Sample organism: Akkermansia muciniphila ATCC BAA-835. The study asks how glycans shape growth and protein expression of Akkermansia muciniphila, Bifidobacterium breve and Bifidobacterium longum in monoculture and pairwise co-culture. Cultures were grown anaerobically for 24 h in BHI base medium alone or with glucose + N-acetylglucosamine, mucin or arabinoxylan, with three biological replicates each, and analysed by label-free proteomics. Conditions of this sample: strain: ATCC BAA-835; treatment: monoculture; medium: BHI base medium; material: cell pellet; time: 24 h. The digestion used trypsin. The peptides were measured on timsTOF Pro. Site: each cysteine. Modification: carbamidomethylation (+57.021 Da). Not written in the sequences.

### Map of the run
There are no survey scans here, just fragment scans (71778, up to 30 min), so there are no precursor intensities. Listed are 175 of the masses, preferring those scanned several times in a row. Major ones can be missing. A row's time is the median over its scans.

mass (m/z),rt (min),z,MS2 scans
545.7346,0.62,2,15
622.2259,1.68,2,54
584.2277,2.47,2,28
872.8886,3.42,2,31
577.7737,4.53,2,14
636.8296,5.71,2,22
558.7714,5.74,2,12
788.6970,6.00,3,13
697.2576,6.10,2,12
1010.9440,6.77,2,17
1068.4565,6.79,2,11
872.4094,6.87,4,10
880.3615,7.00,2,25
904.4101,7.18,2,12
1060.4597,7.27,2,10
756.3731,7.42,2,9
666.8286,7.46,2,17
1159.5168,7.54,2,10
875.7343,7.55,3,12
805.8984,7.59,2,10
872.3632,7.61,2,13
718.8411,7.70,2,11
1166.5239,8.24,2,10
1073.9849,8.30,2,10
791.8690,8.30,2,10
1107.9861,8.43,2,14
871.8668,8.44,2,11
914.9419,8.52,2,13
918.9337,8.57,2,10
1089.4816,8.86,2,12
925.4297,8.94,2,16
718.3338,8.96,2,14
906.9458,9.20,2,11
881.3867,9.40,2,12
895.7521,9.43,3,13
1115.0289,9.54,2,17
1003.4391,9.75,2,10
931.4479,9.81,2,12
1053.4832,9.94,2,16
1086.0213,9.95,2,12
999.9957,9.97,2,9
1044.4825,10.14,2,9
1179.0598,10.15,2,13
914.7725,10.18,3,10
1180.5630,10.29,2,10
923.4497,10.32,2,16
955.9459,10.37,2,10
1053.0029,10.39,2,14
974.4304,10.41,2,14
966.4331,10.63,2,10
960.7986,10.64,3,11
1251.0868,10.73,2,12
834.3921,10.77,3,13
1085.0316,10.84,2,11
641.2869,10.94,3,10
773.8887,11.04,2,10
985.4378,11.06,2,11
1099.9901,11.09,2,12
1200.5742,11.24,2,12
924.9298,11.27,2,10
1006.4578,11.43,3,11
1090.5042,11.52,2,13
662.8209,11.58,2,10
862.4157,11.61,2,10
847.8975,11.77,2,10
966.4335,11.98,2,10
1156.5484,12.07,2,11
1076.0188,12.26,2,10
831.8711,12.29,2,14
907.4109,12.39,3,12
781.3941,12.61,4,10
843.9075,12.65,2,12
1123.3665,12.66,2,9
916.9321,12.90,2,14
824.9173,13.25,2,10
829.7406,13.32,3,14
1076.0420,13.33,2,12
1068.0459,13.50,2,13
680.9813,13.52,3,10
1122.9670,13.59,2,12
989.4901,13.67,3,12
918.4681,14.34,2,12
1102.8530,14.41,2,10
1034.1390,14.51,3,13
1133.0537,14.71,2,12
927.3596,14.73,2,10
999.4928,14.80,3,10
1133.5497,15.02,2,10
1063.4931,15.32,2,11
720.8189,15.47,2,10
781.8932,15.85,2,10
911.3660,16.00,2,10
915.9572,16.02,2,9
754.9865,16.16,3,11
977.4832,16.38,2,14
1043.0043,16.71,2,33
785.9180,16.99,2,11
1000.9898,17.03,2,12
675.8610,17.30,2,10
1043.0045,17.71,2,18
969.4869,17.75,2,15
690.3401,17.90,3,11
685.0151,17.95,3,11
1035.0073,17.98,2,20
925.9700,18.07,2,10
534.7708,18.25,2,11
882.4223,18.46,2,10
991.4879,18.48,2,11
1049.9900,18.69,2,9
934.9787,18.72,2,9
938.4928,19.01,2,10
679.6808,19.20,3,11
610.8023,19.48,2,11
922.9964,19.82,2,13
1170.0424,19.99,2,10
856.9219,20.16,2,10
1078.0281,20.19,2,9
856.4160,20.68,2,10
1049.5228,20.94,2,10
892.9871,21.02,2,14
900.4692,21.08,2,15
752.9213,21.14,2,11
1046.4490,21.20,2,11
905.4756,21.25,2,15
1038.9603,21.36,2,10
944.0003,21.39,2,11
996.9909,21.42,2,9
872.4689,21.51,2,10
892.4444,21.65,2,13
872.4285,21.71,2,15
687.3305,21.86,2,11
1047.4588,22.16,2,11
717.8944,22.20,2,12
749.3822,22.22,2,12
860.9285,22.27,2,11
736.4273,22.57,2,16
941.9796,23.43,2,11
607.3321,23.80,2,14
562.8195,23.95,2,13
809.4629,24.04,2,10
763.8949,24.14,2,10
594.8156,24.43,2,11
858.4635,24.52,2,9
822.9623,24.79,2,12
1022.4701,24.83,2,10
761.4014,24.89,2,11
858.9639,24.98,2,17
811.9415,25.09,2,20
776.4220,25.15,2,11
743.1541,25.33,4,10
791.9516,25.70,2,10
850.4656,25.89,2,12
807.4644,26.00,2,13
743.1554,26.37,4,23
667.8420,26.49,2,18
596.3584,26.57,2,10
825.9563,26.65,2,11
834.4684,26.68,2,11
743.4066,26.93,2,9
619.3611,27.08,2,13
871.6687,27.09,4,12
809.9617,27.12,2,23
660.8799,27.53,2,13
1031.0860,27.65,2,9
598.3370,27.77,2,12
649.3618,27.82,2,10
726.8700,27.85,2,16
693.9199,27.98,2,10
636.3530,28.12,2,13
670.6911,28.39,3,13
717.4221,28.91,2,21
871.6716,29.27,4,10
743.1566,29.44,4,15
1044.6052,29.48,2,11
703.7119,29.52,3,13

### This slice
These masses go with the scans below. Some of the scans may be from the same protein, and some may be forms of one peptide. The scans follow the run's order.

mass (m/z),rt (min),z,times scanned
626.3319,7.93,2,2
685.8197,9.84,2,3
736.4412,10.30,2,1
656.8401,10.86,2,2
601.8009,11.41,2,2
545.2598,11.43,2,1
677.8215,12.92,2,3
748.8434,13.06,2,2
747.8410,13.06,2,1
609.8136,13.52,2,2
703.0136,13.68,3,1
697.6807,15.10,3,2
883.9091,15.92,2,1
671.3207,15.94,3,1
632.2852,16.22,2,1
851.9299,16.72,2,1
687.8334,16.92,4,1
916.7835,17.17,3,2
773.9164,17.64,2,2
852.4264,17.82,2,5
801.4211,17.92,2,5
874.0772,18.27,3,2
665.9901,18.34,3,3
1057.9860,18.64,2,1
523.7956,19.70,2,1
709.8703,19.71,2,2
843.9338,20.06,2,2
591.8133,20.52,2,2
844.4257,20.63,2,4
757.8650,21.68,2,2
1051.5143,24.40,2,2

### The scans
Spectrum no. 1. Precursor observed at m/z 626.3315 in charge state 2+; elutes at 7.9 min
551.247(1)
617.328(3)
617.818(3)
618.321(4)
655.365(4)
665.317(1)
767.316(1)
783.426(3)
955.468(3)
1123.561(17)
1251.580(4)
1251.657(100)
Annotated peaks:
| m/z | ion |
|---|---|
| 1251.657 | prec |
| 1123.561 | y10 |
| 618.321 | prec-17^2 13C |
| 655.365 | y5 |
| 783.426 | y6 |
| 955.468 | y8 |
| 617.818 | prec-17^2 |
| 617.328 | prec-18^2 |
Best candidate: KPAGDQPVFHR - 0.90
From: Beta-galactosidase (Amuc_1686, B2UM60)

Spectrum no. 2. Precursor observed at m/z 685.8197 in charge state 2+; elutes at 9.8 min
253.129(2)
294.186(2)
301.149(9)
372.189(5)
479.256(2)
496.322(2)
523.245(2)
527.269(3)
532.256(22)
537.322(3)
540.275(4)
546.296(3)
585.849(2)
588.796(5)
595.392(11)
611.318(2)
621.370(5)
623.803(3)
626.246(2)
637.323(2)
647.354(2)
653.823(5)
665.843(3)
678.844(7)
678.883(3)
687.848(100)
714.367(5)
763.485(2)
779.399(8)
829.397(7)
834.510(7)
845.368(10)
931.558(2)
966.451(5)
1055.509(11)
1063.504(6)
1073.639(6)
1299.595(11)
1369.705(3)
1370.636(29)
Annotated peaks:
| m/z | ion |
|---|---|
| 1370.636 | prec |
| 532.256 | y5 |
| 1299.595 | y12 |
| 1055.509 | y10 |
| 845.368 | y8 |
| 653.823 | prec-64^2 |
Best candidate: APM(ox)PLPESNDGAR - 0.50
From: Beta-galactosidase (Amuc_1686, B2UM60), if the peptide is right

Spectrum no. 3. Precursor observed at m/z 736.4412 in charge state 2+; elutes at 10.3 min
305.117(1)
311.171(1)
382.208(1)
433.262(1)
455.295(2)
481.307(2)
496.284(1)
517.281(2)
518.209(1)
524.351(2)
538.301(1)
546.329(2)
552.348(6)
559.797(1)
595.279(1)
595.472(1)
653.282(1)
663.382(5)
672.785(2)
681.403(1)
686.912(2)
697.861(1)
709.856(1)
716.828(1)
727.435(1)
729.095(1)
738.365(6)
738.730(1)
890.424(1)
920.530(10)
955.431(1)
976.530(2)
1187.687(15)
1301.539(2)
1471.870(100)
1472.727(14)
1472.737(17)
Annotated peaks:
| m/z | ion |
|---|---|
| 1471.870 | prec |
| 1187.687 | y12 |
| 920.530 | y9 |
| 552.348 | b6 |
| 663.382 | b14^2 |
| 481.307 | b5 |
| 524.351 | a6 |
| 686.912 | y14^2 |
| 681.403 | y6 |
| 727.435 | prec-18^2 |
| 496.284 | y10^2 |
| 311.171 | int APAA |
Best candidate: VGKPVAPAAGQLVHK - 0.90
From: Beta-galactosidase (Amuc_1686, B2UM60)

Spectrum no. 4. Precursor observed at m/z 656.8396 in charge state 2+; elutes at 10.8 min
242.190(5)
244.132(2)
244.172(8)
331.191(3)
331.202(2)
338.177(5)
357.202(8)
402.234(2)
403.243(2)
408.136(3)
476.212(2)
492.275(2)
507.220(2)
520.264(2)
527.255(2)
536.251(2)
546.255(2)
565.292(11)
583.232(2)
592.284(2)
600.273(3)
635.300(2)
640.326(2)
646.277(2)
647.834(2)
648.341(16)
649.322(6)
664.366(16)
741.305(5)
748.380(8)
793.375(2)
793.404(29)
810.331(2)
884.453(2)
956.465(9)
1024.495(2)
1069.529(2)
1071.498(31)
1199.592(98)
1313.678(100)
Annotated peaks:
| m/z | ion |
|---|---|
| 1199.592 | y10 |
| 1071.498 | y9 |
| 793.404 | y7 |
| 648.341 | prec-17^2 |
| 664.366 | y6 |
| 565.292 | y5 |
| 956.465 | y8 |
| 748.380 | b6 |
| 649.322 | b5 |
| 242.190 | b2 |
| 402.234 | y4 |
| 1069.529 | b9 |
| 647.834 | prec-18^2 |
| 331.202 | y3 |
| 527.255 | y9-18^2 |
| 536.251 | y9^2 |
Best candidate: IKDYEVYASPK - 0.99
From: Beta-galactosidase (Amuc_1686, B2UM60)

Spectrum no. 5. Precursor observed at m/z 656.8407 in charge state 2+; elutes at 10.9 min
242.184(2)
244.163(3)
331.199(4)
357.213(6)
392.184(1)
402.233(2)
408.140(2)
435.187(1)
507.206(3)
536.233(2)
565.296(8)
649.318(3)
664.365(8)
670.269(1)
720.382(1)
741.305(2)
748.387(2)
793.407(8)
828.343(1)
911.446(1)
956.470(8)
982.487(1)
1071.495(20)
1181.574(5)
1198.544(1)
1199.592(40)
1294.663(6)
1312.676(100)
The same precursor as scan 4 and at about the same time. Shared peaks include scan 4's y3, y4, y5, y6, y7, y8, y9 and y10.
Annotated peaks:
| m/z | ion |
|---|---|
| 1312.676 | prec |
| 1199.592 | y10 |
| 1071.495 | y9 |
| 956.470 | y8 |
| 565.296 | y5 |
| 793.407 | y7 |
| 664.365 | y6 |
| 357.213 | b3 |
| 1181.574 | y10-18 |
| 331.199 | y3 |
| 507.206 | int DYEV |
| 649.318 | b5 |
| 244.163 | y2 |
| 748.387 | b6 |
| 408.140 | int DYE |
| 242.184 | b2 |
| 402.233 | y4 |
| 536.233 | int KDYE |
| 911.446 | b7 |
| 982.487 | b8 |
Best candidate: IKDYEVYASPK - 0.99
From: Beta-galactosidase (Amuc_1686, B2UM60)

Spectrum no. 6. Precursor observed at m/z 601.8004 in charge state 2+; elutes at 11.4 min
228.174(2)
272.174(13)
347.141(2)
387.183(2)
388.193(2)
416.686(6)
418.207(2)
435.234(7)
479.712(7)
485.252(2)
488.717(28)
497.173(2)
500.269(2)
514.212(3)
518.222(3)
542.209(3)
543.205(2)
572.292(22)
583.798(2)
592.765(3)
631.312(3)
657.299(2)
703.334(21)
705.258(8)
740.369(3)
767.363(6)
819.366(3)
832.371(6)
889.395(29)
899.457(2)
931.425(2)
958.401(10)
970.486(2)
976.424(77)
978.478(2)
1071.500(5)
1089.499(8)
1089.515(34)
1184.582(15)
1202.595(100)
Annotated peaks:
| m/z | ion |
|---|---|
| 1202.595 | prec |
| 976.424 | y8 |
| 1089.515 | y9 |
| 889.395 | y7 |
| 488.717 | y8^2 |
| 572.292 | y4 |
| 703.334 | y5 |
| 272.174 | y2 |
| 958.401 | y8-18 |
| 435.234 | y3 |
| 479.712 | y8-18^2 |
| 416.686 | y6^2 |
| 832.371 | y6 |
| 1071.500 | y9-18 |
| 631.312 | b6 |
| 418.207 | y3-17 |
| 931.425 | b8 |
| 500.269 | b5 |
Best candidate: IISGEMHYPR - 0.99
From: Beta-galactosidase (Amuc_1686, B2UM60)

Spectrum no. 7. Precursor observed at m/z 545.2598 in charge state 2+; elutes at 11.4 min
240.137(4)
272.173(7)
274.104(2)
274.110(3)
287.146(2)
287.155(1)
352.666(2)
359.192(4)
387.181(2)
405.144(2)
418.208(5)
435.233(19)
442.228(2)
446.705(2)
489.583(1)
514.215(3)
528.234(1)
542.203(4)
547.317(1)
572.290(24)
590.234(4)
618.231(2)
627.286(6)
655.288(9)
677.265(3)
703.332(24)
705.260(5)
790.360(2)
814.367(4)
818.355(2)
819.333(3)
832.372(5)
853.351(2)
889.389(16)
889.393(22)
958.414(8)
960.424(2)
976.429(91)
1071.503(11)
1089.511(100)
Against scan 6, the neutral mass is about 113.08 Da lighter. The peaks in common include scan 6's y2, y3, y4, y5, y6, y7 and y8. Shifted by that mass: scan 6's b5 to 387.181 (b4 here), b8 to 818.355 (b7 here).
Annotated peaks:
| m/z | ion |
|---|---|
| 1089.511 | prec |
| 976.429 | y8 |
| 572.290 | y4 |
| 703.332 | y5 |
| 889.393 | y7 |
| 435.233 | y3 |
| 655.288 | b6 |
| 958.414 | y8-18 |
| 272.173 | y2 |
| 627.286 | a6 |
| 418.208 | y3-17 |
| 832.372 | y6 |
| 359.192 | a4 |
| 240.137 | b3-18 |
| 814.367 | y6-18 |
| 274.104 | int SGE |
| 818.355 | b7 |
| 387.181 | b4 |
| 405.144 | int SGEM |
Best candidate: ISGEMHYPR - 0.99
From: Beta-galactosidase (Amuc_1686, B2UM60)

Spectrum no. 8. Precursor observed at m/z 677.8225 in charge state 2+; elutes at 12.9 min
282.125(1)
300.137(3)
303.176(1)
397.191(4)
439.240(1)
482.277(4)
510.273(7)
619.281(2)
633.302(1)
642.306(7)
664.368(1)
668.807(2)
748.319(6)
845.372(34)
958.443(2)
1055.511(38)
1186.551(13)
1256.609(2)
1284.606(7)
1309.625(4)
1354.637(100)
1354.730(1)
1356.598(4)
Annotated peaks:
| m/z | ion |
|---|---|
| 1354.637 | prec |
| 1055.511 | y10 |
| 845.372 | y8 |
| 1186.551 | y11 |
| 642.306 | y12^2 |
| 510.273 | b5 |
| 748.319 | y7 |
| 482.277 | a5 |
| 397.191 | b4 |
| 300.137 | b3 |
| 619.281 | y6 |
| 303.176 | y3 |
| 282.125 | b3-18 |
| 439.240 | int PMPL |
| 633.302 | y12-18^2 |
Best candidate: APMPLPESNDGAR - 0.99
From: Beta-galactosidase (Amuc_1686, B2UM60)

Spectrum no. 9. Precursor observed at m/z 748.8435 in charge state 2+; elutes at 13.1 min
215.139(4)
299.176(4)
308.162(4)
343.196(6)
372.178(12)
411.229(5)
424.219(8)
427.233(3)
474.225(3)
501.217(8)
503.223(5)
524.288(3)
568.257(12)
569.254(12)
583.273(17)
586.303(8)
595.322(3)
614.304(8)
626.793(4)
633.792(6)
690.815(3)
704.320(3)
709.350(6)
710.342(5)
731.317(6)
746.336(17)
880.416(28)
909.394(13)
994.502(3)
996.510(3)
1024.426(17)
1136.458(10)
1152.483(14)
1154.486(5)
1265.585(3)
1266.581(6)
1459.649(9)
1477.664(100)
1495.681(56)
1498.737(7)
Annotated peaks:
| m/z | ion |
|---|---|
| 1024.426 | y8 |
| 746.336 | y6 |
| 583.273 | y5 |
| 1152.483 | y9 |
| 909.394 | y7 |
| 569.254 | b5-17 |
| 1266.581 | y10 13C |
| 343.196 | b3 |
| 411.229 | y3 |
| 1265.585 | y10 |
Best candidate: QTIQDYYGDTYK via the M+2 peak - 0.99
From: Beta-galactosidase (Amuc_1686, B2UM60)

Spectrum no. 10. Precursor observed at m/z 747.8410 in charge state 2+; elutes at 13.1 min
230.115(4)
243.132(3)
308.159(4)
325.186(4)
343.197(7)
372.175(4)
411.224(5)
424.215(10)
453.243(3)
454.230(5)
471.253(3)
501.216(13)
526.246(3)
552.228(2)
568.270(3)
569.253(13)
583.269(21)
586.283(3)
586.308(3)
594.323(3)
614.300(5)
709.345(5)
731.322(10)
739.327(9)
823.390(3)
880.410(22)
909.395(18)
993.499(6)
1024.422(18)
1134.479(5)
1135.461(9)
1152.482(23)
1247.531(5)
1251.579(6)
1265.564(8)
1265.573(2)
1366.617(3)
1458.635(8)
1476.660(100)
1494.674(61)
Annotated peaks:
| m/z | ion |
|---|---|
| 1494.674 | prec |
| 1152.482 | y9 |
| 583.269 | y5 |
| 909.395 | y7 |
| 1024.422 | y8 |
| 569.253 | b5-17 |
| 739.327 | prec-17^2 |
| 1135.461 | y9-17 |
| 343.197 | b3 |
| 454.230 | b4-17 |
| 1134.479 | y9-18 |
| 411.224 | y3 |
| 325.186 | b3-18 |
| 230.115 | b2 |
| 1366.617 | y11 |
| 586.283 | b5 |
| 526.246 | y4 |
| 471.253 | b4 |
| 453.243 | b4-18 |
| 568.270 | b5-18 |
| 1265.573 | y10 |
Best candidate: QTIQDYYGDTYK - 0.99
From: Beta-galactosidase (Amuc_1686, B2UM60)
Likely co-fragmented peptide: IEEELGNDAVYGGK, 2+, precursor 747.36. Ions: b2 243.132, b3 372.175, y4 424.215, b4 501.216, y6 594.323, b5 614.300, y8 823.390, y9 880.410, y10 993.499, y12 1251.579

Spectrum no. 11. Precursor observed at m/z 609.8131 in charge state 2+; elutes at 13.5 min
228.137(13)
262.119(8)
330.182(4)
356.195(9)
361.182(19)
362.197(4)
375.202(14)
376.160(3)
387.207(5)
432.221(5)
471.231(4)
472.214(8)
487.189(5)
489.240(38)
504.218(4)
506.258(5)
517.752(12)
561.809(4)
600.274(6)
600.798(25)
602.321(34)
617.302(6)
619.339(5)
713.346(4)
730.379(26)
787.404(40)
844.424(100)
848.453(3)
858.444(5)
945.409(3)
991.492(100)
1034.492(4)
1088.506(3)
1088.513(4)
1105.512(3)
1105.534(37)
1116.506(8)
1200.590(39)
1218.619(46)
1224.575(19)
Annotated peaks:
| m/z | ion |
|---|---|
| 844.424 | y8 |
| 991.492 | y9 |
| 1218.619 | prec |
| 787.404 | y7 |
| 489.240 | b5 |
| 1105.534 | y10 |
| 602.321 | y5 |
| 730.379 | b7 |
| 361.182 | y3 |
| 375.202 | b3 |
| 228.137 | b2 |
| 262.119 | int NF |
| 472.214 | b5-17 |
| 617.302 | b6 |
| 600.274 | b6-17 |
| 858.444 | b8 |
| 432.221 | b4 |
| 1088.513 | y10-17 |
| 471.231 | b5-18 |
| 376.160 | int NFGG |
Best candidate: INFGGQIQGER - 0.99
From: Beta-galactosidase (Amuc_1686, B2UM60)

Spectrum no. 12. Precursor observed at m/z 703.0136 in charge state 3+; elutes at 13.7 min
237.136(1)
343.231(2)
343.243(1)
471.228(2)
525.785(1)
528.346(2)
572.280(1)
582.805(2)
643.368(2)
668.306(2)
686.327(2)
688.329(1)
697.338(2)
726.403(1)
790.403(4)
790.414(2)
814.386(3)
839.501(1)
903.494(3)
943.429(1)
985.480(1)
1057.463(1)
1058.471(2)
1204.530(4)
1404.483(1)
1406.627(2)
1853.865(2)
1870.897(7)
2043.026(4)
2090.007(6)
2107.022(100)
Annotated peaks:
| m/z | ion |
|---|---|
| 2107.022 | prec |
| 1870.897 | y16 |
| 1204.530 | b10 |
| 814.386 | b7 |
| 903.494 | y8 |
| 697.338 | prec-17^3 |
| 528.346 | y5 |
| 686.327 | b6 |
| 582.805 | y10^2 |
| 1853.865 | y16-17 |
| 790.414 | y7 |
| 343.231 | y3 |
| 643.368 | y6 |
| 668.306 | b6-18 |
| 471.228 | b4 |
| 943.429 | b8 |
| 572.280 | b5 |
| 1057.463 | b9 |
| 985.480 | y17^2 |
| 525.785 | y9^2 |
| 237.136 | b2 |
Best candidate: HVFSTNQENFLM(ox)DGKPVK - 0.99
From: Beta-galactosidase (Amuc_1686, B2UM60)

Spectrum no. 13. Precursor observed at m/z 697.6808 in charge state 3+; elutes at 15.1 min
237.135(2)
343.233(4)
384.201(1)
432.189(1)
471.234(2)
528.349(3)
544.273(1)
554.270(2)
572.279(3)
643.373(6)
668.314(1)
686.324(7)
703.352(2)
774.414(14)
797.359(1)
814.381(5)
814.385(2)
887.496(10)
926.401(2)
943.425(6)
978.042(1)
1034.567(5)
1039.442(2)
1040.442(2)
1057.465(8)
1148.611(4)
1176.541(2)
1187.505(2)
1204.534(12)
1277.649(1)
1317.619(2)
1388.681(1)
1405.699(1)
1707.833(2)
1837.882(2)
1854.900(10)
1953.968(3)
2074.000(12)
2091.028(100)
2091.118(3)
Against scan 12, this peptide measures about 16.00 Da lighter. Recurring here: scan 12's b6, b7, b8, b9, b10, y3, y5 and y6. Shifted by that mass: scan 12's y7 to 774.414, y8 to 887.496, y16 to 1854.900.
Annotated peaks:
| m/z | ion |
|---|---|
| 2091.028 | prec |
| 774.414 | y7 |
| 1204.534 | b10 |
| 1854.900 | y16 |
| 887.496 | y8 |
| 1057.465 | b9 |
| 686.324 | b6 |
| 643.373 | y6 |
| 943.425 | b8 |
| 1034.567 | y9 |
| 1148.611 | y10 |
| 343.233 | y3 |
| 528.349 | y5 |
| 572.279 | b5 |
| 1953.968 | y17 |
| 1040.442 | b9-17 |
| 237.135 | b2 |
| 1176.541 | a10 |
| 554.270 | b5-18 |
| 1837.882 | y16-17 |
| 703.352 | y12^2 |
| 926.401 | b8-17 |
| 814.385 | b7 |
| 1707.833 | y15 |
| 1317.619 | b11 |
| 471.234 | b4 |
| 1187.505 | b10-17 |
| 1277.649 | y11 |
| 668.314 | b6-18 |
| 1405.699 | y12 |
| 384.201 | b3 |
| 797.359 | b7-17 |
| 1388.681 | y12-17 |
| 432.189 | int MDGK |
Best candidate: HVFSTNQENFLMDGKPVK - 0.99
From: Beta-galactosidase (Amuc_1686, B2UM60)

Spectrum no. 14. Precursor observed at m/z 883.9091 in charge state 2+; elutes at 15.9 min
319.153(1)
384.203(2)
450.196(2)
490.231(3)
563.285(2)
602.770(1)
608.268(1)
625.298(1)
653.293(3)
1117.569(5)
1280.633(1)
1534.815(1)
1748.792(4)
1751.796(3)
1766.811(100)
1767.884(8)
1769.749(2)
Compared with scan 13, the neutral mass is about 324.22 Da lighter. Recurring here: scan 13's b3. Shifted by that mass: that scan's y7 to 450.196 (y4 here), y8 to 563.285 (y5 here).
Annotated peaks:
| m/z | ion |
|---|---|
| 1766.811 | prec |
| 563.285 | y5 |
| 384.203 | b3 |
| 450.196 | y4 |
| 602.770 | b10^2 |
Best candidate: HVFSTNQENFLMDGK - 0.60
From: Beta-galactosidase (Amuc_1686, B2UM60), if the peptide is right

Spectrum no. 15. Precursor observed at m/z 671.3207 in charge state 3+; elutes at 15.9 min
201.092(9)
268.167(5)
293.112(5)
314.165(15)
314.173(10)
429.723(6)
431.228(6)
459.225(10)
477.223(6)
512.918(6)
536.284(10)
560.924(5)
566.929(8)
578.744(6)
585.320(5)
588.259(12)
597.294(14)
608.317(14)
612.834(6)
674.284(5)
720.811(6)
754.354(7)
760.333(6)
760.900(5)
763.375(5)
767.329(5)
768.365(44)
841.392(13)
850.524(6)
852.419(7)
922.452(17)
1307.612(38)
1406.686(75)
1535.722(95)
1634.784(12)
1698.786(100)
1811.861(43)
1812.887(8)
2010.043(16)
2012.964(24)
Annotated peaks:
| m/z | ion |
|---|---|
| 1698.786 | y14 |
| 1535.722 | y13 |
| 1406.686 | y12 |
| 768.365 | y13^2 |
| 1811.861 | y15 |
| 1307.612 | y11 |
| 922.452 | y8 |
| 597.294 | y10^2 |
| 841.392 | y14-17^2 |
| 1634.784 | y14-64 |
| 588.259 | b5-18 |
| 314.173 | b3 |
| 459.225 | b4-18 |
| 536.284 | y4 |
| 754.354 | y6 |
| 293.112 | int YE |
Best candidate: EAIYEVNRDPAM(ox)ADVFR - 0.99
From: Beta-galactosidase (Amuc_1686, B2UM60)

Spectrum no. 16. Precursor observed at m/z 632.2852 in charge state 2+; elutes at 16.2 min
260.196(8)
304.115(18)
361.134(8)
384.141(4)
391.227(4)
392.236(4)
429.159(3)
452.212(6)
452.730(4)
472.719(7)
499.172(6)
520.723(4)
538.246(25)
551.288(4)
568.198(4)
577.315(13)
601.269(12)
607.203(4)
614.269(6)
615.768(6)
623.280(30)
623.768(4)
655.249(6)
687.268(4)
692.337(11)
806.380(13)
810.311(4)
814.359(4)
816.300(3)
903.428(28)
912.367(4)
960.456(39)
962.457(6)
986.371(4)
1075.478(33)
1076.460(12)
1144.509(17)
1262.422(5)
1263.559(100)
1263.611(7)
Annotated peaks:
| m/z | ion |
|---|---|
| 1263.559 | prec |
| 960.456 | y8 |
| 1075.478 | y9 |
| 623.280 | prec-18^2 |
| 903.428 | y7 |
| 538.246 | y9^2 |
| 304.115 | b3 |
| 1144.509 | y10-18 |
| 806.380 | y6 |
| 577.315 | y4 |
| 692.337 | y5 |
| 361.134 | b4 |
| 260.196 | y2 |
| 986.371 | b9-18 |
| 623.768 | prec-17^2 |
Best candidate: TSDGPNDWMIK - 0.99
From: Beta-galactosidase (Amuc_1686, B2UM60)

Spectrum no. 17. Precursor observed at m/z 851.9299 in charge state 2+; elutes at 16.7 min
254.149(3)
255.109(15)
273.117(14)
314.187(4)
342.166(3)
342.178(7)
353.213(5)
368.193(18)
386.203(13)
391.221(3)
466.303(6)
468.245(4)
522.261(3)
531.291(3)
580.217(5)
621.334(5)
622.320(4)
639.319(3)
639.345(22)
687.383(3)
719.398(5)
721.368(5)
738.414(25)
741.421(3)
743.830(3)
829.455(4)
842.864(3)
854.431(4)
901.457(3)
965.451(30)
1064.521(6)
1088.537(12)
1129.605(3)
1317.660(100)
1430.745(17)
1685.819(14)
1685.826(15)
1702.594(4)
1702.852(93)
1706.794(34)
Annotated peaks:
| m/z | ion |
|---|---|
| 1317.660 | y14 |
| 1702.852 | prec |
| 965.451 | y10 |
| 738.414 | b8 |
| 639.345 | b7 |
| 368.193 | b4-18 |
| 1430.745 | y15 |
| 255.109 | b3-18 |
| 273.117 | b3 |
| 386.203 | b4 |
| 1064.521 | y11 |
| 621.334 | b7-18 |
| 622.320 | b7-17 |
| 522.261 | b6-18 |
| 254.149 | int PGV |
| 901.457 | y10-64 |
Best candidate: NGTLPGVVPAM(ox)NFGGGAK - 0.60
From: Beta-galactosidase (Amuc_1686, B2UM60), if the peptide is right

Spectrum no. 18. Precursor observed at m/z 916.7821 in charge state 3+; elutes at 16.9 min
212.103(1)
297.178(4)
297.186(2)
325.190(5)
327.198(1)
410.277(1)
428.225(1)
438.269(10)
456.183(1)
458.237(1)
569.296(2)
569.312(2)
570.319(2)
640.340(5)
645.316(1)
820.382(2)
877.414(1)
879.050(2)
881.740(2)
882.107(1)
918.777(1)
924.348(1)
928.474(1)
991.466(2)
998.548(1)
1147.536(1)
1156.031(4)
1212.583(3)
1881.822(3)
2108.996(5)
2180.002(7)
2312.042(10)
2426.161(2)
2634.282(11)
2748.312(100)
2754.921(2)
Annotated peaks:
| m/z | ion |
|---|---|
| 2748.312 | prec |
| 2634.282 | y23 |
| 438.269 | b5 |
| 2180.002 | y19 |
| 325.190 | b4 |
| 2108.996 | y18 |
| 640.340 | b7 |
| 1156.031 | y20^2 |
| 1212.583 | y21^2 |
| 1881.822 | y16 |
| 569.312 | b6 |
| 410.277 | a5 |
| 1147.536 | y20-17^2 |
| 645.316 | y11^2 |
| 212.103 | b3 |
Best candidate: GGPIIMAQVENEYGSYGSDKDYVKK - 0.90
From: Beta-galactosidase (Amuc_1686, B2UM60)

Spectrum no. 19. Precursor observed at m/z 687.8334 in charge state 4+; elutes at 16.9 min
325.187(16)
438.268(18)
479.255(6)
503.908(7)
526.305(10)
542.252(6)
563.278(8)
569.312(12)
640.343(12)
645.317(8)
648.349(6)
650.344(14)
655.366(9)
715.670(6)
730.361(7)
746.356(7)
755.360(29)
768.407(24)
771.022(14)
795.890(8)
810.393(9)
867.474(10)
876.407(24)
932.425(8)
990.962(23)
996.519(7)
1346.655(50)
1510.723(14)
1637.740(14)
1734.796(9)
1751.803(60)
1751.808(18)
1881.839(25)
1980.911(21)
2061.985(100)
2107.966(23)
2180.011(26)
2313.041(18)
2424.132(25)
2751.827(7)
The same neutral mass as scan 18, in a different charge state and at about the same time. Recurring here: that scan's b4, b5, b6, b7, y11^2, y16 and y19.
Annotated peaks:
| m/z | ion |
|---|---|
| 1346.655 | y12 |
| 755.360 | y13^2 |
| 2180.011 | y19 |
| 1881.839 | y16 |
| 2424.132 | y21 |
| 768.407 | b8 |
| 990.962 | y17^2 |
| 1980.911 | y17 |
| 438.268 | b5 |
| 325.187 | b4 |
| 771.022 | y20^3 |
| 640.343 | b7 |
| 569.312 | b6 |
| 526.305 | int PIIMA |
| 867.474 | b9 |
| 1734.796 | y15-18 |
| 645.317 | y11^2 |
| 932.425 | y16-18^2 |
| 996.519 | b10 |
| 503.908 | y13^3 |
| 746.356 | y13-18^2 |
Best candidate: GGPIIMAQVENEYGSYGSDKDYVKK - 0.90
From: Beta-galactosidase (Amuc_1686, B2UM60)

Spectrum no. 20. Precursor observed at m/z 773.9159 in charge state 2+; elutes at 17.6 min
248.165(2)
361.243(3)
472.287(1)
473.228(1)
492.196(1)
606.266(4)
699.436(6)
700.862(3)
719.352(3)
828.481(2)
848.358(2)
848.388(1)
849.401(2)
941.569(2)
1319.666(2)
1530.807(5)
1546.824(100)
Annotated peaks:
| m/z | ion |
|---|---|
| 1546.824 | prec |
| 699.436 | y6 |
| 606.266 | b5 |
| 700.862 | b12^2 |
| 719.352 | b6 |
| 361.243 | y3 |
| 828.481 | y7 |
| 1319.666 | y11 |
| 941.569 | y8 |
| 848.388 | b7 |
| 473.228 | b8^2 |
Best candidate: KVCSMLEPLQITK - 0.99
From: Beta-galactosidase (Amuc_1686, B2UM60)

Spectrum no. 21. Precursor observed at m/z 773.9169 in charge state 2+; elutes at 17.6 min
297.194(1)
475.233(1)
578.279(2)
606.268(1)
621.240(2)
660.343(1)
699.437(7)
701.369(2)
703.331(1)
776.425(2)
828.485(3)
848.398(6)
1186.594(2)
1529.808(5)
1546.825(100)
The same precursor as scan 20 and at about the same time. Shared peaks include scan 20's b5, b7, y6 and y7.
Annotated peaks:
| m/z | ion |
|---|---|
| 1546.825 | prec |
| 699.437 | y6 |
| 848.398 | b7 |
| 828.485 | y7 |
| 701.369 | y12-17^2 |
| 1186.594 | b10 |
| 578.279 | a5 |
| 606.268 | b5 |
| 660.343 | y11^2 |
| 475.233 | b4 |
Best candidate: KVCSMLEPLQITK - 0.99
From: Beta-galactosidase (Amuc_1686, B2UM60)

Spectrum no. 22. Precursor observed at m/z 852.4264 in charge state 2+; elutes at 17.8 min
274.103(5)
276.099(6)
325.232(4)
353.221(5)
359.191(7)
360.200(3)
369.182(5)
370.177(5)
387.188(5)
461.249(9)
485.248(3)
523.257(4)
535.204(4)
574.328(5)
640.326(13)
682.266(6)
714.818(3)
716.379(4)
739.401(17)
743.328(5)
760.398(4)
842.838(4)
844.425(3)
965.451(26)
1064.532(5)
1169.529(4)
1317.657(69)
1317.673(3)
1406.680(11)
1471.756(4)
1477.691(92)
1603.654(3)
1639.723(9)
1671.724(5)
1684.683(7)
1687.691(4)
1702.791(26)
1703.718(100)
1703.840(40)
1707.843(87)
Annotated peaks:
| m/z | ion |
|---|---|
| 1317.657 | y14 |
| 1703.840 | prec |
| 965.451 | y10 |
| 739.401 | b8 |
| 640.326 | b7 |
| 359.191 | a4 |
| 1064.532 | y11 |
| 274.103 | b3 |
| 353.221 | int PGVV |
| 369.182 | b4-18 |
| 387.188 | b4 |
| 523.257 | b6-18 |
Best candidate: N(deam)GTLPGVVPAM(ox)NFGGGAK - 0.55
From: Beta-galactosidase (Amuc_1686, B2UM60), if the peptide is right

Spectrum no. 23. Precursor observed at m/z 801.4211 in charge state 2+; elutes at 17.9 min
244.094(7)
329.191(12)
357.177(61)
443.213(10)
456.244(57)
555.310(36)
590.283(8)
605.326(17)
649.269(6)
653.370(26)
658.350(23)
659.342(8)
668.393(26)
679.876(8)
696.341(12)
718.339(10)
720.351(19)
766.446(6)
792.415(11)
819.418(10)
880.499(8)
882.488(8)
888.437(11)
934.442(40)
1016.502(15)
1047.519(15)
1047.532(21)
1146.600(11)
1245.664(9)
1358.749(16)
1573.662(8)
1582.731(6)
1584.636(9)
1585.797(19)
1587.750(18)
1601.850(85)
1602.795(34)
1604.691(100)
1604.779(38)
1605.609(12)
Annotated peaks:
| m/z | ion |
|---|---|
| 357.177 | b3 |
| 456.244 | b4 |
| 934.442 | y10 |
| 555.310 | b5 |
| 668.393 | b6 |
| 1047.532 | y11 |
| 720.351 | y8 |
| 605.326 | y7 |
| 1358.749 | y14 |
| 792.415 | prec-18^2 |
| 1146.600 | y12 |
| 819.418 | y9 |
| 443.213 | int LDVD |
| 1245.664 | y13 |
| 679.876 | y14^2 |
| 882.488 | b8 |
| 244.094 | b2 |
Best candidate: NEIVVLDVDGGSGTVK - 0.99
From: Beta-galactosidase (Amuc_1686, B2UM60)

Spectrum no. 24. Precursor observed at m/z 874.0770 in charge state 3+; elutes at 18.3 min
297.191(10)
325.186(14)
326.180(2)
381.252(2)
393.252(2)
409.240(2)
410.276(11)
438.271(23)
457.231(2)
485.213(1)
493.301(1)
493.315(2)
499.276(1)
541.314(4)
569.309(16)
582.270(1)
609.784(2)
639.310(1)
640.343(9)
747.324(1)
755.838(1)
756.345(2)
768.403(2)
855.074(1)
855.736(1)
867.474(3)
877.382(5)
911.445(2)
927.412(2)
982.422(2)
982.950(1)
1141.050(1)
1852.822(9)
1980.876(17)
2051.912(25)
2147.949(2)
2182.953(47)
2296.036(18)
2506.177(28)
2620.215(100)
Compared with scan 19, the neutral mass is about 128.10 Da lighter. The peaks in common include that scan's b4, b5, b6, b7, b8 and b9. Moved by the same mass: scan 19's y17 to 1852.822 (y16 here), y19 to 2051.912 (y18 here), y21 to 2296.036 (y20 here).
Annotated peaks:
| m/z | ion |
|---|---|
| 2620.215 | prec |
| 2182.953 | y19 |
| 2506.177 | y22 |
| 2051.912 | y18 |
| 438.271 | b5 |
| 2296.036 | y20 |
| 1980.876 | y17 |
| 569.309 | b6 |
| 325.186 | b4 |
| 410.276 | a5 |
| 297.191 | a4 |
| 1852.822 | y16 |
| 640.343 | b7 |
| 877.382 | y15^2 |
| 541.314 | a6 |
| 867.474 | b9 |
| 409.240 | y3 |
| 911.445 | y8 |
| 756.345 | y13^2 13C |
| 609.784 | y11^2 |
| 768.403 | b8 |
| 982.422 | y17-17^2 |
| 755.838 | y13^2 |
| 855.074 | y23^3 |
| 747.324 | y13-17^2 |
Best candidate: GGPIIMAQVENEYGSYGSDKDYVK - 0.90
From: Beta-galactosidase (Amuc_1686, B2UM60)

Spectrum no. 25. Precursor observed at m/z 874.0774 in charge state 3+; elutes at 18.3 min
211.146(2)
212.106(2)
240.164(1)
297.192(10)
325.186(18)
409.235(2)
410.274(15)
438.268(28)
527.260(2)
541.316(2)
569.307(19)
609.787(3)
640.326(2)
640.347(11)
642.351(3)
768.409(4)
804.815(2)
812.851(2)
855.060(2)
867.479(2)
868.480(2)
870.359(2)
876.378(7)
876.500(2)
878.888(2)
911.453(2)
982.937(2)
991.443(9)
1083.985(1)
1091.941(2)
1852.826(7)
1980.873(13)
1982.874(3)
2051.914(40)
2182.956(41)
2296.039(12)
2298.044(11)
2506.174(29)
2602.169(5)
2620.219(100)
The same precursor as scan 24 and at about the same time. Recurring here: that scan's y8, y11^2, y16, y17, y18, y19, y20 and y22.
Annotated peaks:
| m/z | ion |
|---|---|
| 2620.219 | prec |
| 2182.956 | y19 |
| 2051.914 | y18 |
| 2506.174 | y22 |
| 438.268 | b5 |
| 569.307 | b6 |
| 325.186 | b4 |
| 410.274 | a5 |
| 1980.873 | y17 |
| 2296.039 | y20 |
| 640.347 | b7 |
| 297.192 | a4 |
| 1852.826 | y16 |
| 768.409 | b8 |
| 609.787 | y11^2 |
| 812.851 | y14^2 |
| 868.480 | b9 13C |
| 867.479 | b9 |
| 911.453 | y8 |
| 541.316 | a6 |
| 212.106 | b3 |
Best candidate: GGPIIMAQVENEYGSYGSDKDYVK - 0.90
From: Beta-galactosidase (Amuc_1686, B2UM60)

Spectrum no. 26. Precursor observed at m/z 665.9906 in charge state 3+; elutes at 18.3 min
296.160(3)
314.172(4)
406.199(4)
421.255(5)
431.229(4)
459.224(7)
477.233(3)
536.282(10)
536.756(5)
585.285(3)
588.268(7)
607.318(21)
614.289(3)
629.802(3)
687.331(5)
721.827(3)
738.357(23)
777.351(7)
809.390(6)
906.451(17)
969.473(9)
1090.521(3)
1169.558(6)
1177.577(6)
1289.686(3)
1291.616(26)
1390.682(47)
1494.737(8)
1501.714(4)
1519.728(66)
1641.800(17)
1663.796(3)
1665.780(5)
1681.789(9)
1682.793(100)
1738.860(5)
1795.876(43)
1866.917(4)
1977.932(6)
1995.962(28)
Relative to scan 15, this peptide measures about 15.99 Da lighter. Recurring here: scan 15's b3 and y4. Shifted by that mass: scan 15's y6 to 738.357, y8 to 906.451, y11 to 1291.616, y12 to 1390.682, y13 to 1519.728.
Annotated peaks:
| m/z | ion |
|---|---|
| 1682.793 | y14 |
| 1519.728 | y13 |
| 1390.682 | y12 |
| 1795.876 | y15 |
| 1995.962 | prec |
| 1291.616 | y11 |
| 738.357 | y6 |
| 607.318 | y5 |
| 906.451 | y8 |
| 536.282 | y4 |
| 459.224 | b4-18 |
| 588.268 | b5-18 |
| 1169.558 | b10-18 |
| 1177.577 | y10 |
| 809.390 | y7 |
| 536.756 | b9-18^2 |
| 687.331 | b6-18 |
| 1665.780 | y14-17 |
| 421.255 | y3 |
| 406.199 | int IYE |
| 1866.917 | y16 |
| 1501.714 | y13-18 |
| 314.172 | b3 |
| 1090.521 | b9 |
| 585.285 | b10-18^2 |
| 477.233 | b4 |
| 296.160 | b3-18 |
| 629.802 | b11^2 |
Best candidate: EAIYEVNRDPAMADVFR - 0.99
From: Beta-galactosidase (Amuc_1686, B2UM60)

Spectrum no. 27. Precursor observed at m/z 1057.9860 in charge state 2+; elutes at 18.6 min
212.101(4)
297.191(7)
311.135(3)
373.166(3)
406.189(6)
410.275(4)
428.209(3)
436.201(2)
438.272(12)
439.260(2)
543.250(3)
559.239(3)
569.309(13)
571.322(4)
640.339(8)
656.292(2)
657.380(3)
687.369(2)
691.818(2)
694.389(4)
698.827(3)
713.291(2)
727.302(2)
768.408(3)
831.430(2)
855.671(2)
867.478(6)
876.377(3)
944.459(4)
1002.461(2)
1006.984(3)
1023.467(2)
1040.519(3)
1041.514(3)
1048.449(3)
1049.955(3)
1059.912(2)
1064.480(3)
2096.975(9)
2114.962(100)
Compared with scan 24, this peptide measures about 505.25 Da lighter. The peaks in common include scan 24's b5, b6, b7, b8 and b9. Shifted by that mass: scan 24's y8 to 406.189 (y4 here).
Annotated peaks:
| m/z | ion |
|---|---|
| 2114.962 | prec |
| 569.309 | b6 |
| 438.272 | b5 |
| 640.339 | b7 |
| 867.478 | b9 |
| 406.189 | y4 |
| 212.101 | b3 |
| 410.275 | a5 |
| 768.408 | b8 |
| 876.377 | y8 |
| 656.292 | y6 |
Best candidate: GGPIIMAQVENEYGSYGSDK - 0.90
From: Beta-galactosidase (Amuc_1686, B2UM60)

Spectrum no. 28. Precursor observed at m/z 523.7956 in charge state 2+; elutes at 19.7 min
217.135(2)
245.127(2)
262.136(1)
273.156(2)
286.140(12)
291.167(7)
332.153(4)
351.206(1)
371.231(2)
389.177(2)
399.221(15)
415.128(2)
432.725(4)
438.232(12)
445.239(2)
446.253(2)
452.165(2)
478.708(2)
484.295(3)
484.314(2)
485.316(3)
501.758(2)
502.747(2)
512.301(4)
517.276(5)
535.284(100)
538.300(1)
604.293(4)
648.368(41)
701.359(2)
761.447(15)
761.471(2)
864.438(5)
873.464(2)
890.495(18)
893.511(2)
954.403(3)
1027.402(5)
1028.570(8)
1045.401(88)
Annotated peaks:
| m/z | ion |
|---|---|
| 535.284 | y5 |
| 648.368 | y6 |
| 890.495 | y8 |
| 761.447 | y7 |
| 399.221 | b4 |
| 438.232 | y4 |
| 286.140 | b3 |
| 291.167 | y3 |
| 517.276 | y5-18 |
| 512.301 | b5 |
| 389.177 | int PFSG |
| 245.127 | int PF |
| 445.239 | int IPFS |
| 273.156 | y3-18 |
| 873.464 | y8-17 |
Best candidate: GVELIPFSGK - 0.50 / GVELLPFSGK - 0.50
From: Beta-galactosidase (Amuc_1686, B2UM60)

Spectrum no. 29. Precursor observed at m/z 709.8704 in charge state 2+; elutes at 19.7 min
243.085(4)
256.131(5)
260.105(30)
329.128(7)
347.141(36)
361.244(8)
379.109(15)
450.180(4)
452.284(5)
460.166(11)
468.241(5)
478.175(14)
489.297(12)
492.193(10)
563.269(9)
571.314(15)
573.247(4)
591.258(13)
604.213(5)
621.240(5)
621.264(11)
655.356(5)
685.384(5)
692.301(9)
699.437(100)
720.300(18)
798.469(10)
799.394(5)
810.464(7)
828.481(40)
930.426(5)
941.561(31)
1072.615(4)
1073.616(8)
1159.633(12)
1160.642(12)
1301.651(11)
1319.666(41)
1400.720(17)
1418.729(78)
Compared with scan 20, the neutral mass is about 128.09 Da lighter. Shared peaks include scan 20's y3, y6, y7, y8 and y11. Moved by the same mass: scan 20's b5 to 478.175 (b4 here), b6 to 591.258 (b5 here), b7 to 720.300 (b6 here).
Annotated peaks:
| m/z | ion |
|---|---|
| 699.437 | y6 |
| 1418.729 | prec |
| 1319.666 | y11 |
| 828.481 | y7 |
| 347.141 | b3 |
| 941.561 | y8 |
| 260.105 | b2 |
| 720.300 | b6 |
| 571.314 | y10-18^2 |
| 379.109 | int CSM |
| 478.175 | b4 |
| 591.258 | b5 |
| 1160.642 | y10 13C |
| 489.297 | y4 |
| 1159.633 | y10 |
| 1301.651 | y11-18 |
| 460.166 | b4-18 |
| 492.193 | int CSML |
| 563.269 | a5 |
| 361.244 | y3 |
| 810.464 | y7-18 |
| 329.128 | b3-18 |
| 452.284 | int PLQI |
| 468.241 | int EPLQ |
| 930.426 | b8 |
| 450.180 | a4 |
| 573.247 | b5-18 |
| 1072.615 | y9 |
Best candidate: VCSMLEPLQITK - 0.99
From: Beta-galactosidase (Amuc_1686, B2UM60)

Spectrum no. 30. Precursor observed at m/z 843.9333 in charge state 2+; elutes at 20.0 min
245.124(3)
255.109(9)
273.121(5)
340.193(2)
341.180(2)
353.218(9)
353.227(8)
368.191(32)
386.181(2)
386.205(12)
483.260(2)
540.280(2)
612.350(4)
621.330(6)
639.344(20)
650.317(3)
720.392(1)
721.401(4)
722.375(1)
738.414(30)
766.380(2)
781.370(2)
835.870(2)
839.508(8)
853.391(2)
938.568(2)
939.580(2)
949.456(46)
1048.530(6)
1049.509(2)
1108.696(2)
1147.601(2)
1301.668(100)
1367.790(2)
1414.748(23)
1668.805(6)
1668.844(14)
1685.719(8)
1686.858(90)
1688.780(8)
Annotated peaks:
| m/z | ion |
|---|---|
| 1301.668 | y14 |
| 1686.858 | prec |
| 949.456 | y10 |
| 368.191 | b4-18 |
| 738.414 | b8 |
| 1414.748 | y15 |
| 639.344 | b7 |
| 386.205 | b4 |
| 353.218 | int PGVV |
| 255.109 | b3-18 |
| 621.330 | b7-18 |
| 1048.530 | y11 |
| 273.121 | b3 |
| 721.401 | b8-17 |
| 650.317 | y7 |
| 245.124 | a3 |
| 483.260 | b5 |
| 540.280 | b6 |
| 781.370 | y8 |
| 1147.601 | y12 |
| 720.392 | b8-18 |
Best candidate: NGTLPGVVPAMNFGGGAK - 0.90
From: Beta-galactosidase (Amuc_1686, B2UM60)

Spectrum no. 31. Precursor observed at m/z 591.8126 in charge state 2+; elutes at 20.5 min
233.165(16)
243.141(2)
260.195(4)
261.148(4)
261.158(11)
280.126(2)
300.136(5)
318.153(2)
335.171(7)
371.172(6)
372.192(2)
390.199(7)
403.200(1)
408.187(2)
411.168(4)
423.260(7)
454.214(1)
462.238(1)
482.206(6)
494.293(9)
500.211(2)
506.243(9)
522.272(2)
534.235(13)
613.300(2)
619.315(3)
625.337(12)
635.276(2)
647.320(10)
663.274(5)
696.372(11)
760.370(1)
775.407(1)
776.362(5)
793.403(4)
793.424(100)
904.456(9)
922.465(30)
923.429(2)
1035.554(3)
Annotated peaks:
| m/z | ion |
|---|---|
| 793.424 | y7 |
| 922.465 | y8 |
| 233.165 | a2 |
| 534.235 | int PAMAY |
| 625.337 | y5 |
| 261.158 | b2 |
| 696.372 | y6 |
| 647.320 | int PAMAYL |
| 494.293 | y4 |
| 904.456 | y8-18 |
| 390.199 | b3 |
| 423.260 | y3 |
| 371.172 | int PAMA |
| 300.136 | int PAM |
| 260.195 | y2 |
| 1035.554 | y9 |
| 923.429 | b8 |
| 372.192 | b3-18 |
| 760.370 | b7 |
Best candidate: FLEPAMAYLK - 0.99
From: Beta-galactosidase (Amuc_1686, B2UM60)

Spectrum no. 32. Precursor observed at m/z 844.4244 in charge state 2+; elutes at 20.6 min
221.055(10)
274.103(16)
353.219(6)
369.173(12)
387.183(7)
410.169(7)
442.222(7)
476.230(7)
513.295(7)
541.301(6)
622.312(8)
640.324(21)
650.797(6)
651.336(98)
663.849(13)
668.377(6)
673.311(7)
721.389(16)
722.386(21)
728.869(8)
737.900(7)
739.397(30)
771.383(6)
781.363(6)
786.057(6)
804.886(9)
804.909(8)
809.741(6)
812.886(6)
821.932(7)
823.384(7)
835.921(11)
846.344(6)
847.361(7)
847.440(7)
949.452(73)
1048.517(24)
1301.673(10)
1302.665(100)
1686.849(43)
Against scan 30, the neutral mass is about 0.98 Da heavier. Shared peaks include that scan's y8, y10, y11 and y14. Moved by the same mass: scan 30's b3 to 274.103, b4 to 387.183, b7 to 640.324, b8 to 739.397.
Annotated peaks:
| m/z | ion |
|---|---|
| 651.336 | y14^2 |
| 949.452 | y10 |
| 739.397 | b8 |
| 1048.517 | y11 |
| 640.324 | b7 |
| 274.103 | b3 |
| 721.389 | b8-18 |
| 369.173 | b4-18 |
| 835.921 | prec-17^2 |
| 1301.673 | y14 |
| 622.312 | b7-18 |
| 387.183 | b4 |
| 353.219 | int PGVV |
| 781.363 | y8 |
Best candidate: N(deam)GTLPGVVPAMNFGGGAK - 0.90
From: Beta-galactosidase (Amuc_1686, B2UM60)

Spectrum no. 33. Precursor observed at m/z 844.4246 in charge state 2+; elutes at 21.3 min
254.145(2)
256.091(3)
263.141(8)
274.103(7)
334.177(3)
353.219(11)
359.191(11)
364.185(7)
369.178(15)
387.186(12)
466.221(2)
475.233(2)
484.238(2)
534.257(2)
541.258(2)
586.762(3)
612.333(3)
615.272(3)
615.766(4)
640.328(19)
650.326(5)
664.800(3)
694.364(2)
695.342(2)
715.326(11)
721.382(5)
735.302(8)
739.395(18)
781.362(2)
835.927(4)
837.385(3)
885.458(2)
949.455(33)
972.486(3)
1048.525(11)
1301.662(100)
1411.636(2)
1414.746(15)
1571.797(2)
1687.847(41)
Same precursor as scan 32. Shared peaks include that scan's b3, b4, b7, b8, y8, y10, y11 and y14.
Annotated peaks:
| m/z | ion |
|---|---|
| 1301.662 | y14 |
| 1687.847 | prec |
| 949.455 | y10 |
| 640.328 | b7 |
| 739.395 | b8 |
| 1414.746 | y15 |
| 369.178 | b4-18 |
| 387.186 | b4 |
| 1048.525 | y11 |
| 353.219 | int PGVV |
| 359.191 | a4 |
| 274.103 | b3 |
| 650.326 | y7 |
| 721.382 | b8-18 |
| 256.091 | b3-18 |
| 612.333 | a7 |
| 541.258 | b6 |
| 475.233 | y10^2 |
| 484.238 | b5 |
| 781.362 | y8 |
Best candidate: N(deam)GTLPGVVPAMNFGGGAK - 0.85
From: Beta-galactosidase (Amuc_1686, B2UM60)

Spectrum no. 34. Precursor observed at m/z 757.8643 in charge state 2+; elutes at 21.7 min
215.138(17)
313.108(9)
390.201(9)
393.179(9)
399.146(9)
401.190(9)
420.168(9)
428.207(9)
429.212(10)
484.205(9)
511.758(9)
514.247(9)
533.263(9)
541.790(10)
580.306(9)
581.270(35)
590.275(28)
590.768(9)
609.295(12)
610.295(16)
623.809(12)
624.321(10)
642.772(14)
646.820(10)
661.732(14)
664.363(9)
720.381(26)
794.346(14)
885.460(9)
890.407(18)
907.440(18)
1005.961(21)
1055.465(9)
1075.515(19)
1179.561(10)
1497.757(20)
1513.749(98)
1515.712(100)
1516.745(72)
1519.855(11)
Annotated peaks:
| m/z | ion |
|---|---|
| 581.270 | b11-18^2 |
| 590.275 | b11^2 |
| 907.440 | b8 |
| 794.346 | b7 |
| 1179.561 | b11 |
| 646.820 | b12^2 |
| 533.263 | y5-18 |
Best candidate: EPVHMEALGQSLGF - 0.60
From: Beta-galactosidase (Amuc_1686, B2UM60), if the peptide is right

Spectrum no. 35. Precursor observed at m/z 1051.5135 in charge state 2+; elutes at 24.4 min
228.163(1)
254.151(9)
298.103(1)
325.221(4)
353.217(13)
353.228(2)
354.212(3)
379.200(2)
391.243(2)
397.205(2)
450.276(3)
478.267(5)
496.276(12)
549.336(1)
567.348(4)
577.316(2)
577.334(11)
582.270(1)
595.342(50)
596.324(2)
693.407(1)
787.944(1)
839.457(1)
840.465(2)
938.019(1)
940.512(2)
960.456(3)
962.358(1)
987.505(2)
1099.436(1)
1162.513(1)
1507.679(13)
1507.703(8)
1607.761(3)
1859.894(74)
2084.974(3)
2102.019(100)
Annotated peaks:
| m/z | ion |
|---|---|
| 2102.019 | prec |
| 1859.894 | y17 |
| 595.342 | b6 |
| 353.217 | int PGVV |
| 1507.679 | y13 |
| 496.276 | b5 |
| 577.334 | b6-18 |
| 254.151 | int PGV |
| 1507.703 | b15-18 |
| 478.267 | b5-18 |
| 567.348 | a6 |
| 960.456 | y8 |
| 577.316 | y4 |
| 397.205 | b4 |
| 940.512 | b9 |
| 379.200 | b4-18 |
| 1162.513 | y10 |
| 839.457 | b8 |
Best candidate: ELPGVVPFTSDGPNDWMIK - 0.99
From: Beta-galactosidase (Amuc_1686, B2UM60)

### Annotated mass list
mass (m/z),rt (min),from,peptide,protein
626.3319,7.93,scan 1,KPAGDQPVFHR,Beta-galactosidase (B2UM60)
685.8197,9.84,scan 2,APM(ox)PLPESNDGAR (uncertain),"Beta-galactosidase (B2UM60), if the peptide is right"
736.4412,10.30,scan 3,VGKPVAPAAGQLVHK,Beta-galactosidase (B2UM60)
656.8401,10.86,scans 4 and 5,IKDYEVYASPK,Beta-galactosidase (B2UM60)
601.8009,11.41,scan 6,IISGEMHYPR,Beta-galactosidase (B2UM60)
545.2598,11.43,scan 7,ISGEMHYPR,Beta-galactosidase (B2UM60)
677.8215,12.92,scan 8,APMPLPESNDGAR,Beta-galactosidase (B2UM60)
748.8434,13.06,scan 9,QTIQDYYGDTYK via the M+2 peak,Beta-galactosidase (B2UM60)
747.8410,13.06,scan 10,QTIQDYYGDTYK,Beta-galactosidase (B2UM60)
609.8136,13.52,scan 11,INFGGQIQGER,Beta-galactosidase (B2UM60)
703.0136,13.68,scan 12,HVFSTNQENFLM(ox)DGKPVK,Beta-galactosidase (B2UM60)
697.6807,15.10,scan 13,HVFSTNQENFLMDGKPVK,Beta-galactosidase (B2UM60)
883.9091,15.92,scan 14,HVFSTNQENFLMDGK (uncertain),"Beta-galactosidase (B2UM60), if the peptide is right"
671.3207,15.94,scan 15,EAIYEVNRDPAM(ox)ADVFR,Beta-galactosidase (B2UM60)
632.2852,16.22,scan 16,TSDGPNDWMIK,Beta-galactosidase (B2UM60)
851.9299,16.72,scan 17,NGTLPGVVPAM(ox)NFGGGAK (uncertain),"Beta-galactosidase (B2UM60), if the peptide is right"
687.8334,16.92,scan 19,GGPIIMAQVENEYGSYGSDKDYVKK,Beta-galactosidase (B2UM60)
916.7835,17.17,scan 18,GGPIIMAQVENEYGSYGSDKDYVKK,Beta-galactosidase (B2UM60)
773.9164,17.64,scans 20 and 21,KVCSMLEPLQITK,Beta-galactosidase (B2UM60)
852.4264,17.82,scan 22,N(deam)GTLPGVVPAM(ox)NFGGGAK (uncertain),"Beta-galactosidase (B2UM60), if the peptide is right"
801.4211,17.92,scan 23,NEIVVLDVDGGSGTVK,Beta-galactosidase (B2UM60)
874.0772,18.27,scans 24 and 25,GGPIIMAQVENEYGSYGSDKDYVK,Beta-galactosidase (B2UM60)
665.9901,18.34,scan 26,EAIYEVNRDPAMADVFR,Beta-galactosidase (B2UM60)
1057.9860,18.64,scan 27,GGPIIMAQVENEYGSYGSDK,Beta-galactosidase (B2UM60)
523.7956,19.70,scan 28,GVELIPFSGK (I or L uncertain),Beta-galactosidase (B2UM60)
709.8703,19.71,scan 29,VCSMLEPLQITK,Beta-galactosidase (B2UM60)
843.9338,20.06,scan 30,NGTLPGVVPAMNFGGGAK,Beta-galactosidase (B2UM60)
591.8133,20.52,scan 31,FLEPAMAYLK,Beta-galactosidase (B2UM60)
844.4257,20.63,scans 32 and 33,N(deam)GTLPGVVPAMNFGGGAK,Beta-galactosidase (B2UM60)
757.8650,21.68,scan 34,EPVHMEALGQSLGF (uncertain),"Beta-galactosidase (B2UM60), if the peptide is right"
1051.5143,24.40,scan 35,ELPGVVPFTSDGPNDWMIK,Beta-galactosidase (B2UM60)

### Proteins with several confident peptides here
- Scans 1, 3, 4, 5, 6, 7, 8, 9, 10, 11, 12, 13, 15, 16, 18, 19, 20, 21, 23, 24, 25, 26, 27, 28, 29, 30, 31, 32, 33 and 35: 21 peptides of Beta-galactosidase (Amuc_1686, B2UM60). These scans cover residues 19-59, 154-201, 209-245, 350-361, 476-486, 512-532, 587-602, 606-637 and 764-774 of its 780 residues. Scans 2, 14, 17, 22 and 34 may belong here too.